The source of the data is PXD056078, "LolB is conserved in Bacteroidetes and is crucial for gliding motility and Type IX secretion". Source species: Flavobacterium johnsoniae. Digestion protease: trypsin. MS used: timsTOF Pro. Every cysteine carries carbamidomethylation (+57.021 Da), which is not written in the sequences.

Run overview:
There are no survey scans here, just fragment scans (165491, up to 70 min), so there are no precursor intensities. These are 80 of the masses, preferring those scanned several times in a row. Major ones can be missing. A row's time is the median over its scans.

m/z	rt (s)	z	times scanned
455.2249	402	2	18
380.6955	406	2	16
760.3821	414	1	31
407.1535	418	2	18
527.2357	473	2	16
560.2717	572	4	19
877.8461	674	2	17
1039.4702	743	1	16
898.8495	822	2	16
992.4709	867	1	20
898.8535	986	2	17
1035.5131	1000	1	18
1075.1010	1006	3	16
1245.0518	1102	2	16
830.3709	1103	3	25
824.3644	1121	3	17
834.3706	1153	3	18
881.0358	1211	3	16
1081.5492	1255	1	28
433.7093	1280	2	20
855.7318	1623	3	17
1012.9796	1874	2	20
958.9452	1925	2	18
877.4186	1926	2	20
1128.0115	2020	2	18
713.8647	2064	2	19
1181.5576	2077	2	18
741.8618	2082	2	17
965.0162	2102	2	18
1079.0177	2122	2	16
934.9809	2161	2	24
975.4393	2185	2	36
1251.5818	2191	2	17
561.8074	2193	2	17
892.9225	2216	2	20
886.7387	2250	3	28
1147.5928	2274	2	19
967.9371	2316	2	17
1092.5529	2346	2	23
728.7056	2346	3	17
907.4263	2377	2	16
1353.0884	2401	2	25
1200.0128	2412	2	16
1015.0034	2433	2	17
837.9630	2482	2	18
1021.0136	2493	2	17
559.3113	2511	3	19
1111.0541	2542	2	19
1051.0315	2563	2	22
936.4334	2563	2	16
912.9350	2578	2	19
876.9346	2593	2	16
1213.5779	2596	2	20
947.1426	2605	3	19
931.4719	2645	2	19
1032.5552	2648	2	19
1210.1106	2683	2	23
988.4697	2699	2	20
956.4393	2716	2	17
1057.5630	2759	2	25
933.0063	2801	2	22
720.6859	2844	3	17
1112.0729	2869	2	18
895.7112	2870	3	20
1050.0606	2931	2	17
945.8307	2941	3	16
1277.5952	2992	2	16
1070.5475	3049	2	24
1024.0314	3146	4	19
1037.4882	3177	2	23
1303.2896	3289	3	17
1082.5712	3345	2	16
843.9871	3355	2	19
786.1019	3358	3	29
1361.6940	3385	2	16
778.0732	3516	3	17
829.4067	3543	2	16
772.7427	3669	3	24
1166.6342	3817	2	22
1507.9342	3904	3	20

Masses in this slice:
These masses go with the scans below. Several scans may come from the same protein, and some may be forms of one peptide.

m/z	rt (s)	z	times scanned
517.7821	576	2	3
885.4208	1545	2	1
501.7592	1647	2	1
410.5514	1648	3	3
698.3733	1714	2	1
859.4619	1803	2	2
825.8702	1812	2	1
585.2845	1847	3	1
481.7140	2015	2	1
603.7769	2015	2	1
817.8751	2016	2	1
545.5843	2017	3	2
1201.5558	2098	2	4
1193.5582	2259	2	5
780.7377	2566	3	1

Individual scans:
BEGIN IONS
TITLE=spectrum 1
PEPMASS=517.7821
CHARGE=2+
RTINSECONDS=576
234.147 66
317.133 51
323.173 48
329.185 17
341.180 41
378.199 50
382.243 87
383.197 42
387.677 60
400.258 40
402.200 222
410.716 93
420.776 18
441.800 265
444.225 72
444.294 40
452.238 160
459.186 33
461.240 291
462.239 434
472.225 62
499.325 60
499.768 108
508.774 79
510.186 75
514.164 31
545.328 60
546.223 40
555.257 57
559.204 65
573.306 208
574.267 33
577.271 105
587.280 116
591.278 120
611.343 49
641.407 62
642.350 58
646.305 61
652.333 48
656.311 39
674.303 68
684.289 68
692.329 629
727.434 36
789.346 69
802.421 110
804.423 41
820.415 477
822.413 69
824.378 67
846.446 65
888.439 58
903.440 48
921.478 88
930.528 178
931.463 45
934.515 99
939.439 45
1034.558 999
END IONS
Leading candidate: LTKTEPMSK
Conf.: 0.99
Other possibilities: -
Fragment annotation: 234.147 y2, 462.239 y4, 591.278 y5, 692.329 y6, 820.415 y7, 410.716 y7^2, 921.478 y8, 461.240 y8^2, 888.439 b8, 444.225 y4-H2O, 802.421 y7-H2O, 402.200 y7-NH3^2, 452.238 y8-H2O^2, 508.774 parent-H2O^2, 1034.558 parent

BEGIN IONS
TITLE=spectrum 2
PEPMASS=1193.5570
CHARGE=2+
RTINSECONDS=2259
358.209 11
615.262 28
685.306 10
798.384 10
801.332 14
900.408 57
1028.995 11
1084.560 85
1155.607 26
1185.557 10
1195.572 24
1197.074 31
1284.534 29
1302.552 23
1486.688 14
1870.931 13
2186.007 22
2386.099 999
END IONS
Leading candidate: EAEGEVWVDESAPINDATSAAPK
Conf.: 0.90
Other possibilities: -
Fragment annotation: 1084.560 y11, 1155.607 y12, 1486.688 y15, 1870.931 y18, 1028.995 y20^2, 2186.007 y21, 615.262 b6, 801.332 b7, 900.408 b8, 1302.552 b12, 1284.534 b12-H2O, 2386.099 parent

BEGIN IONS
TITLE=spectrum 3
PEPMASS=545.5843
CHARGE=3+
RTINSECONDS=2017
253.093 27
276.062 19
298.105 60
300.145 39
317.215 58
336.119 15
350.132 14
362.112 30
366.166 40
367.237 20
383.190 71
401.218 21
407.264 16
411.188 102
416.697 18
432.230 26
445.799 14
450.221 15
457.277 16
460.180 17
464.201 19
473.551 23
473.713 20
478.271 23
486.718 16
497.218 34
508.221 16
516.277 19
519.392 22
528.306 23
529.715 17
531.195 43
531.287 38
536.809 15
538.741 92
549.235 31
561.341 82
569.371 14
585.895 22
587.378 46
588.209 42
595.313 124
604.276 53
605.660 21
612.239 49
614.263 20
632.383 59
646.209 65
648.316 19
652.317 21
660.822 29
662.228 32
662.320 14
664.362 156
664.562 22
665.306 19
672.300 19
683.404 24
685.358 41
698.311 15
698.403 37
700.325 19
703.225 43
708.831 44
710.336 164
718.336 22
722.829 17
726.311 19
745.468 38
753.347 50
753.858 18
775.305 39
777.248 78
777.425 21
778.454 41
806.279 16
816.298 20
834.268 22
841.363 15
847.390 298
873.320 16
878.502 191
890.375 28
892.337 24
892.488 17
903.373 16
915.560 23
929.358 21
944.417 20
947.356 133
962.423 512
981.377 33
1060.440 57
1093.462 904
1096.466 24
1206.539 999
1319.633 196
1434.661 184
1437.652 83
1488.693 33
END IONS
Leading candidate: EADLLMDHDYDGIK
Conf.: 0.99
Other possibilities: -
Fragment annotation: 317.215 y3, 595.313 y5, 710.336 y6, 847.390 y7, 962.423 y8, 1093.462 y9, 1206.539 y10, 1319.633 y11, 1434.661 y12, 753.347 y13^2, 944.417 y8-H2O, 708.831 y12-H2O^2, 1488.693 y13-NH3, 298.105 b3-H2O, 411.188 b4-H2O, 253.093 internal-DH, 336.119 internal-YDG, 497.218 internal-LMDH

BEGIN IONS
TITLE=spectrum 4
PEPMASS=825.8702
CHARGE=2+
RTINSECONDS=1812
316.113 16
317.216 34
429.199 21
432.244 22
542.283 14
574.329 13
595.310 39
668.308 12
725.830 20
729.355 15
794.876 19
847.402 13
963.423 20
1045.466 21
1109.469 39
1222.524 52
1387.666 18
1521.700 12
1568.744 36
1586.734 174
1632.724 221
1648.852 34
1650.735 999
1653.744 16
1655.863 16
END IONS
Relative to scan 3, the neutral mass is about 15.99 Da heavier. Recurring here: that scan's y3, y5 and y7. Moved by the same mass: that scan's y9 to 1109.469, y10 to 1222.524.
Leading candidate: EADLLM[Oxidation]DHDYDGIK
Conf.: 0.99
Other possibilities: -
Fragment annotation: 317.216 y3, 432.244 y4, 595.310 y5, 847.402 y7, 1109.469 y9, 1222.524 y10, 668.308 y11^2, 725.830 y12^2, 1521.700 y13, 316.113 b3, 429.199 b4, 542.283 b5, 1045.466 y9-CH4SO, 1650.735 parent

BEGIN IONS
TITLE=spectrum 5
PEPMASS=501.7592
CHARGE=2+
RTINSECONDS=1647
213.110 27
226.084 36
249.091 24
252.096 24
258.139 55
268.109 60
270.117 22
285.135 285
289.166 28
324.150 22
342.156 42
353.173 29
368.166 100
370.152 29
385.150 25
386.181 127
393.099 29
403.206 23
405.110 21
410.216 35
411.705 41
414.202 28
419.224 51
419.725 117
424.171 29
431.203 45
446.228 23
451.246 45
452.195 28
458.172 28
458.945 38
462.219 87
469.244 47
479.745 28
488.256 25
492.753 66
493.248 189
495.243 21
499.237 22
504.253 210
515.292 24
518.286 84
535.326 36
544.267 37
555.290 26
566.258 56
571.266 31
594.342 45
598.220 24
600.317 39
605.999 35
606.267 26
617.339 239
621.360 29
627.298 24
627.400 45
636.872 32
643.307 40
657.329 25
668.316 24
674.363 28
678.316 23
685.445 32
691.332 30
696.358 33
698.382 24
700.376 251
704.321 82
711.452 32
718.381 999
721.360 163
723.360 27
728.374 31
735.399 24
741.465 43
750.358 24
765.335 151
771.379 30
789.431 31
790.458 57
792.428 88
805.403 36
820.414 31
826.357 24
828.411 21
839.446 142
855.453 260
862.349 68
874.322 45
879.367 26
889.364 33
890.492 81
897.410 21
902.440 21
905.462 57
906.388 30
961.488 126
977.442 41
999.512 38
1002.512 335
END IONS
Leading candidate: FHTITNGGR
Conf.: 0.99
Other possibilities: -
Fragment annotation: 289.166 y3, 403.206 y4, 504.253 y5, 617.339 y6, 718.381 y7, 855.453 y8, 285.135 b2, 386.181 b3, 600.317 b5, 771.379 b7, 828.411 b8, 700.376 y7-H2O, 419.224 y8-H2O^2, 696.358 b6-H2O, 492.753 parent-H2O^2, 493.248 parent-NH3^2, 1002.512 parent

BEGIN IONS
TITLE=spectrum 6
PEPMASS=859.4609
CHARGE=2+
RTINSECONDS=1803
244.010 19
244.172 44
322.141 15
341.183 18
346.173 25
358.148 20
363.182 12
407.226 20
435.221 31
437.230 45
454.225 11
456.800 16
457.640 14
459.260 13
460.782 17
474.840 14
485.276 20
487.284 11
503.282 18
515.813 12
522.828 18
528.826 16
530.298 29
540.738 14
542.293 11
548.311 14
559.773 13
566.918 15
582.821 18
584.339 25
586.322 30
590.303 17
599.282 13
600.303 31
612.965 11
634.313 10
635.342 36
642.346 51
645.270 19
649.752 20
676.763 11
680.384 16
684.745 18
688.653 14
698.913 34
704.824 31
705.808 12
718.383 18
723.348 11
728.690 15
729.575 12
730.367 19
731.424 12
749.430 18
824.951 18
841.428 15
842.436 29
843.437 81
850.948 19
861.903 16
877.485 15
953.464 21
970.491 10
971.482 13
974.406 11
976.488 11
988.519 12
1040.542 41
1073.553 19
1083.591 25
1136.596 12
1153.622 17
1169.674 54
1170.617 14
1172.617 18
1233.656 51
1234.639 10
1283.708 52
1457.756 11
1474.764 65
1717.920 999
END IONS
Leading candidate: ASYILSLQGSNPKDPK
Conf.: 0.99
Other possibilities: -
Fragment annotation: 487.284 y4, 584.339 y5, 842.436 y8, 970.491 y9, 1083.591 y10, 542.293 y10^2, 1170.617 y11, 1283.708 y12, 642.346 y12^2, 322.141 b3, 435.221 b4, 548.311 b5, 635.342 b6, 1474.764 b14, 341.183 y3-H2O, 680.384 y6-H2O, 953.464 y9-NH3, 530.298 b5-H2O, 1457.756 b14-NH3, 850.948 parent-NH3^2, 1717.920 parent

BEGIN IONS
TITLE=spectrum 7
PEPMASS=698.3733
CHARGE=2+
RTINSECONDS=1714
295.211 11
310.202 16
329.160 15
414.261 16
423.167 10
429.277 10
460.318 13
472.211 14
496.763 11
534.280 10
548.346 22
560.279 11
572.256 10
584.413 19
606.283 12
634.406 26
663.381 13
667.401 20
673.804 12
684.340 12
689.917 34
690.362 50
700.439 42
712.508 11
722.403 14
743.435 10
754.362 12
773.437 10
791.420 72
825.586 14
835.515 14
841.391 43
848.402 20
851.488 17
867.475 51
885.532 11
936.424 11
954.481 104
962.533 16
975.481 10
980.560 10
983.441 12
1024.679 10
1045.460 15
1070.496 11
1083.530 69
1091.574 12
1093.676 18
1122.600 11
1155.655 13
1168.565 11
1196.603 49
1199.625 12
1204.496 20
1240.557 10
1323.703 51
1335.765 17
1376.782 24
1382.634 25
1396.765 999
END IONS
Leading candidate: AKLEYEN[Deamidated]SLSLK
Conf.: 0.70
Other possibilities: -
Fragment annotation: 460.318 y4, 791.420 y7, 954.481 y8, 1083.530 y9, 1196.603 y10, 936.424 b8, 295.211 b3-H2O

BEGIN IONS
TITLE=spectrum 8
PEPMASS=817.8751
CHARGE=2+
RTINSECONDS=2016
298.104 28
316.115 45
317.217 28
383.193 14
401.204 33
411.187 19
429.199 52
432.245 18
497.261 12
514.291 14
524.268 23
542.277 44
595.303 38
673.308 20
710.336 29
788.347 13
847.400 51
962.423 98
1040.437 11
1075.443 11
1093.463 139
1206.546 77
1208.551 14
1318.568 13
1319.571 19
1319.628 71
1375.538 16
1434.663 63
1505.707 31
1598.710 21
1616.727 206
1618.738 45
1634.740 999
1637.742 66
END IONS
Same neutral mass as scan 3, at another charge and at about the same time. Recurring here: scan 3's y5, y6, y7, y8, y9, y10, y11 and y12.
Leading candidate: EADLLMDHDYDGIK
Conf.: 0.99
Other possibilities: -
Fragment annotation: 317.217 y3, 432.245 y4, 595.303 y5, 710.336 y6, 847.400 y7, 962.423 y8, 1093.463 y9, 1206.546 y10, 1319.628 y11, 1434.663 y12, 1505.707 y13, 316.115 b3, 429.199 b4, 542.277 b5, 788.347 b7, 1040.437 b9, 1375.538 b12, 1075.443 y9-H2O, 298.104 b3-H2O, 411.187 b4-H2O, 524.268 b5-H2O, 401.204 a4, 514.291 a5, 1634.740 parent

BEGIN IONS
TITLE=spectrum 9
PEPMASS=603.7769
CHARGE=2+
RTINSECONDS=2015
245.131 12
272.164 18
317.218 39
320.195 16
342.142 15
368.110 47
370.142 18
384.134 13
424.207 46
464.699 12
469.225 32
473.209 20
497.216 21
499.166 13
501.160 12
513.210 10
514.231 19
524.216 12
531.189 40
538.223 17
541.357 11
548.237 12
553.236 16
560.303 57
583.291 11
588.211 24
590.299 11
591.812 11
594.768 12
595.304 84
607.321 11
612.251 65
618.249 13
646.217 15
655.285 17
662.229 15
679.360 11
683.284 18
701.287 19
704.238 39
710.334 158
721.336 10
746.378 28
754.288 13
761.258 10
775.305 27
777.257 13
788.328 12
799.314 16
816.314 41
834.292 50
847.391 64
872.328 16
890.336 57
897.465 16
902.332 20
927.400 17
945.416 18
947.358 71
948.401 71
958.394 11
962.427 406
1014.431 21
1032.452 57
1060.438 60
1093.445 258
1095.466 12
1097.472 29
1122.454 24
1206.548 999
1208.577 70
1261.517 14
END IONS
Compared with scan 3, the neutral mass is about 428.19 Da lighter. Shared peaks include scan 3's y3, y5, y6, y7, y8 and y9.
Leading candidate: LMDHDYDGIK
Conf.: 0.99
Other possibilities: -
Fragment annotation: 317.218 y3, 595.304 y5, 710.334 y6, 847.391 y7, 424.207 y7^2, 962.427 y8, 1093.445 y9, 245.131 b2, 497.216 b4, 612.251 b5, 775.305 b6, 890.336 b7, 947.358 b8, 1060.438 b9, 473.209 y8-NH3^2, 538.223 y9-H2O^2, 342.142 b3-H2O, 872.328 b7-H2O, 469.225 a4, 594.768 parent-H2O^2, 1206.548 parent, 384.134 internal-MDH

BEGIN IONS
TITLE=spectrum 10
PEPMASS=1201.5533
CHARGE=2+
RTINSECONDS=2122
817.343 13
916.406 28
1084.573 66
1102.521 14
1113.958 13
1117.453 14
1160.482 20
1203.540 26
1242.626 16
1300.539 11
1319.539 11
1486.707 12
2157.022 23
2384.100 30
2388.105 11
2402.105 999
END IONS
Leading candidate: EAEGEVW[Oxidation]VDESAPINDATSAAPK
Conf.: 0.35
Other possibilities: -
Fragment annotation: 1084.573 y11, 1242.626 y13, 1486.707 y15, 817.343 b7, 916.406 b8, 1160.482 b10, 1300.539 b12-H2O, 2402.105 parent

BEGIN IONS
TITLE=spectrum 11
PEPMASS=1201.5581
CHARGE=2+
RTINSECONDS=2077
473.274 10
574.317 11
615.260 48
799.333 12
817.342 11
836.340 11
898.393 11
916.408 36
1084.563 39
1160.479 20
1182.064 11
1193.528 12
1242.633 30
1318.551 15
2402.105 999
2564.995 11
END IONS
Leading candidate: EAEGEVW[Oxidation]VDESAPINDATSAAPK
Conf.: 0.40
Other possibilities: -
Fragment annotation: 473.274 y5, 574.317 y6, 1084.563 y11, 1242.633 y13, 615.260 b6, 817.342 b7, 916.408 b8, 1160.479 b10, 1318.551 b12, 799.333 b7-H2O, 898.393 b8-H2O, 2402.105 parent

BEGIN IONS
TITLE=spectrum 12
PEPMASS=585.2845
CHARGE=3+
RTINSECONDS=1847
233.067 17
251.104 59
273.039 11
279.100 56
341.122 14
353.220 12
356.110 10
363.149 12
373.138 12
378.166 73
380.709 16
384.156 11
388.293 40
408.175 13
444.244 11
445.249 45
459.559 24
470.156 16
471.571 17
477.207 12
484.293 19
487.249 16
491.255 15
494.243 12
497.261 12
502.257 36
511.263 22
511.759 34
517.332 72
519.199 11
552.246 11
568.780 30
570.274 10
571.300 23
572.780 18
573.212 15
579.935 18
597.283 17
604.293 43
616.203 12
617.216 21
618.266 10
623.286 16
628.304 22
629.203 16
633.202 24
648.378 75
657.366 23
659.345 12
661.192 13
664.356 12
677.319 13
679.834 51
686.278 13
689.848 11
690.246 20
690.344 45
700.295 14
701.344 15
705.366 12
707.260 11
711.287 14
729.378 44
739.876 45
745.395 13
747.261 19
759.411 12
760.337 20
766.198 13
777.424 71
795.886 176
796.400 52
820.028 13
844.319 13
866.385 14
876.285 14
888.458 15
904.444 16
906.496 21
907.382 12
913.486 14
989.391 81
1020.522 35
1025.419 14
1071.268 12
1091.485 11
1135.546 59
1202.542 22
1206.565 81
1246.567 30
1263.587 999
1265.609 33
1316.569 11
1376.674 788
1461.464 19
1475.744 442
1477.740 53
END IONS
Leading candidate: YDVLGADDQEMELKK
Conf.: 0.99
Other possibilities: -
Fragment annotation: 388.293 y3, 517.332 y4, 648.378 y5, 777.424 y6, 1020.522 y8, 1135.546 y9, 1206.565 y10, 1263.587 y11, 1376.674 y12, 1475.744 y13, 795.886 y14^2, 279.100 b2, 378.166 b3, 491.255 b4, 759.411 y6-H2O, 888.458 y7-NH3, 444.244 y7-H2O^2, 1246.567 y11-NH3, 623.286 y11-H2O^2, 679.834 y12-H2O^2, 729.378 y13-H2O^2, 251.104 a2, 373.138 internal-DQE

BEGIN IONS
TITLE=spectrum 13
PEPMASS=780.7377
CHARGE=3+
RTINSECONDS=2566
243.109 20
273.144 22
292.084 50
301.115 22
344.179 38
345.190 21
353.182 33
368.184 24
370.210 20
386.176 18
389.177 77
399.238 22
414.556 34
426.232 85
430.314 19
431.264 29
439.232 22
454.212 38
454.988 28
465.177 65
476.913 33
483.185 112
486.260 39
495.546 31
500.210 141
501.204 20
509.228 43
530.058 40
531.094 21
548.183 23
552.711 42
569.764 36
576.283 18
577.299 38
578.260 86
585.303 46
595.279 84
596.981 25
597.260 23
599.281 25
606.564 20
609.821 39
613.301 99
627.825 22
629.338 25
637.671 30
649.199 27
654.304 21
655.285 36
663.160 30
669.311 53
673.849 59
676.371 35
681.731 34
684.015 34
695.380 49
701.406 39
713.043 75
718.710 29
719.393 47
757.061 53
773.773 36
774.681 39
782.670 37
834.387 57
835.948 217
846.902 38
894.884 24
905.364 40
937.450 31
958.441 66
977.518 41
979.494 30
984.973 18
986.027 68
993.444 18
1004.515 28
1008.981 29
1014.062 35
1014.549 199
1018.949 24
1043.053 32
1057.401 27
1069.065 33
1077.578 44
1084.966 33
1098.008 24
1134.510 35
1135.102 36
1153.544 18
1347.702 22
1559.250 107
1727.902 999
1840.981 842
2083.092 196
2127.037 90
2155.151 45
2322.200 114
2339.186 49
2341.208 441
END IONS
Leading candidate: unassigned

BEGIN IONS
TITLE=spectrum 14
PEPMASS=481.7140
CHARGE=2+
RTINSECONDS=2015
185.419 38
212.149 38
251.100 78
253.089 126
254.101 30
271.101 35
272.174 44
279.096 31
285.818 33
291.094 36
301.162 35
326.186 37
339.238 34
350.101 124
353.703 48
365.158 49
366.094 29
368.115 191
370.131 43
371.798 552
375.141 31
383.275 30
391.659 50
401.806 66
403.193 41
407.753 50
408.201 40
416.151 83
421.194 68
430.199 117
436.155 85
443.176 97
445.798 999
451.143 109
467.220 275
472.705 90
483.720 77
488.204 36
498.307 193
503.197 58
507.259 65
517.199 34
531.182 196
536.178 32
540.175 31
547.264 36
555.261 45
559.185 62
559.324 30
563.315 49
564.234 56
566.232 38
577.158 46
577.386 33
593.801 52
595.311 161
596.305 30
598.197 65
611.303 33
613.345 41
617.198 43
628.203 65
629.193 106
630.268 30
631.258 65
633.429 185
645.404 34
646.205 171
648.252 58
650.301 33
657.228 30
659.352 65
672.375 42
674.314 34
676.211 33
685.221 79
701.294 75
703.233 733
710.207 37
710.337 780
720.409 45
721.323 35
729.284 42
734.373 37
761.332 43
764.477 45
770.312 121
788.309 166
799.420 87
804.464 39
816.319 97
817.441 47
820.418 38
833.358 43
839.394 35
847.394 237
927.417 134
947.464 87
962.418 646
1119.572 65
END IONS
Relative to scan 9, the neutral mass is about 244.13 Da lighter. The peaks in common include that scan's y5, y6 and y7. Shifted by that mass: scan 9's b4 to 253.089 (b2 here), b5 to 368.115 (b3 here), b6 to 531.182 (b4 here), b7 to 646.205 (b5 here), b8 to 703.233 (b6 here).
Leading candidate: DHDYDGIK
Conf.: 0.99
Other possibilities: -
Fragment annotation: 595.311 y5, 710.337 y6, 847.394 y7, 253.089 b2, 368.115 b3, 531.182 b4, 646.205 b5, 703.233 b6, 816.319 b7, 628.203 b5-H2O, 685.221 b6-H2O, 472.705 parent-H2O^2, 962.418 parent, 451.143 internal-DYDG

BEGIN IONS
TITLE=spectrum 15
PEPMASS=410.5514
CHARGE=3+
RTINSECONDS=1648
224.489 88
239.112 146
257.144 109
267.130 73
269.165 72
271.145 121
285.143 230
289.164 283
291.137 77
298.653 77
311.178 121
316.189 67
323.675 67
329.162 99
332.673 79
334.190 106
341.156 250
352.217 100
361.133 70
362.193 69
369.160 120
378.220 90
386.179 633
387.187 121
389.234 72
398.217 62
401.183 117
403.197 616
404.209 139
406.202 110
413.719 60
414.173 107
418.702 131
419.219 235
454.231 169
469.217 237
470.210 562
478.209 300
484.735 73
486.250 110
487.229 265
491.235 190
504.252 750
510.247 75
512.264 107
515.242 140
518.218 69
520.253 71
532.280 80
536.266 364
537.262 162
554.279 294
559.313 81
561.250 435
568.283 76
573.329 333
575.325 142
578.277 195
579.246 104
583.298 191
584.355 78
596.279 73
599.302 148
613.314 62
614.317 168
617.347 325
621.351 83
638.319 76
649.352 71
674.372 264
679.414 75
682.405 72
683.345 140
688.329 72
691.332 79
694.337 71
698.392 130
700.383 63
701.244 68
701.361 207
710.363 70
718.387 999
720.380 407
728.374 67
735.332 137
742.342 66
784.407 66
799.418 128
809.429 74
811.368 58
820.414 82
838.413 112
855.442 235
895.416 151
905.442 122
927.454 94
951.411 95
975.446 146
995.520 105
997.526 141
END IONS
Relative to scan 5, the neutral mass is about 227.13 Da heavier. Shared peaks include scan 5's y3, y4, y5, y6, y7 and y8. Moved by the same mass: that scan's b2 to 512.264 (b4 here), b3 to 613.314 (b5 here).
Leading candidate: NLFHTITNGGR
Conf.: 0.99
Other possibilities: -
Fragment annotation: 289.164 y3, 403.197 y4, 504.252 y5, 617.347 y6, 718.387 y7, 855.442 y8, 512.264 b4, 613.314 b5, 386.179 y4-NH3, 486.250 y5-H2O, 487.229 y5-NH3, 700.383 y7-H2O, 701.361 y7-NH3, 838.413 y8-NH3, 419.219 y8-H2O^2, 596.279 b5-NH3, 809.429 b7-H2O, 491.235 b9-NH3^2, 316.189 internal-TIT, 398.217 internal-LFH

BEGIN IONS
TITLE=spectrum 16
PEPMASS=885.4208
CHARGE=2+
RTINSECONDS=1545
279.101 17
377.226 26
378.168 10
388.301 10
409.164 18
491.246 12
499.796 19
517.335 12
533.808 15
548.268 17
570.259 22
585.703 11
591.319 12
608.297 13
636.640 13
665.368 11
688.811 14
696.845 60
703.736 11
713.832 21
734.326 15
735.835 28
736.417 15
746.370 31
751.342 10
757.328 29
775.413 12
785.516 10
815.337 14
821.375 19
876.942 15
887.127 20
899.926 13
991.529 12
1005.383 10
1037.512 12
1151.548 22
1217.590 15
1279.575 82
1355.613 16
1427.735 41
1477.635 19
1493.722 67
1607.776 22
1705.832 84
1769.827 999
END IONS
Compared with scan 12, the neutral mass is about 16.00 Da heavier. Shared peaks include that scan's b2, b3, b4 and y4. Moved by the same mass: that scan's y11 to 1279.575.
Leading candidate: YDVLGADDQEM[Oxidation]ELKK
Conf.: 0.90
Other possibilities: -
Fragment annotation: 517.335 y4, 1279.575 y11, 696.845 y12^2, 746.370 y13^2, 279.101 b2, 378.168 b3, 491.246 b4, 548.268 b5, 734.326 b7, 775.413 y6-H2O, 1427.735 y13-CH4SO, 1477.635 b13-H2O, 1769.827 parent

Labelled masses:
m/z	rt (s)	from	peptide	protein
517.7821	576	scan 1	LTKTEPMSK	Cytochrome c oxidase cbb3-type subunit 3 (A0A1M7BGB3)
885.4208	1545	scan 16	YDVLGADDQEM[Oxidation]ELKK	Cytochrome c oxidase cbb3-type subunit 3 (A0A1M7BGB3)
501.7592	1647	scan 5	FHTITNGGR	Cytochrome c oxidase cbb3-type subunit 3 (A0A1M7BGB3)
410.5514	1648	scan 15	NLFHTITNGGR	Cytochrome c oxidase cbb3-type subunit 3 (A0A1M7BGB3)
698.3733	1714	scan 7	AKLEYEN[Deamidated]SLSLK (uncertain)	Cytochrome c oxidase cbb3-type subunit 3 (A0A1M7BGB3), if the peptide is right
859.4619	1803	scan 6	ASYILSLQGSNPKDPK	Cytochrome c oxidase cbb3-type subunit 3 (A0A1M7BGB3)
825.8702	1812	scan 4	EADLLM[Oxidation]DHDYDGIK	Cytochrome c oxidase cbb3-type subunit 3 (A0A1M7BGB3)
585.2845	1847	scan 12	YDVLGADDQEMELKK	Cytochrome c oxidase cbb3-type subunit 3 (A0A1M7BGB3)
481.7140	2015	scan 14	DHDYDGIK	Cytochrome c oxidase cbb3-type subunit 3 (A0A1M7BGB3)
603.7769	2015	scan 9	LMDHDYDGIK	Cytochrome c oxidase cbb3-type subunit 3 (A0A1M7BGB3)
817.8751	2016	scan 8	EADLLMDHDYDGIK	Cytochrome c oxidase cbb3-type subunit 3 (A0A1M7BGB3)
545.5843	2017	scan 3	EADLLMDHDYDGIK	Cytochrome c oxidase cbb3-type subunit 3 (A0A1M7BGB3)
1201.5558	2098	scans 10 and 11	EAEGEVW[Oxidation]VDESAPINDATSAAPK (only a guess)	Cytochrome c oxidase cbb3-type subunit 3 (A0A1M7BGB3), if the peptide is right
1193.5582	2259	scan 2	EAEGEVWVDESAPINDATSAAPK	Cytochrome c oxidase cbb3-type subunit 3 (A0A1M7BGB3)
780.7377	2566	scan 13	no label	-

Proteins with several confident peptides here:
- Scans 1, 2, 3, 4, 5, 6, 8, 9, 12, 14, 15 and 16: 9 peptides of Cytochrome c oxidase cbb3-type subunit 3 (SAMN05444388_105283, A0A1M7BGB3). These scans cover residues 98-120, 148-162, 236-246 and 267-305 of its 313 residues. Scans 7, 10 and 11 may belong here too.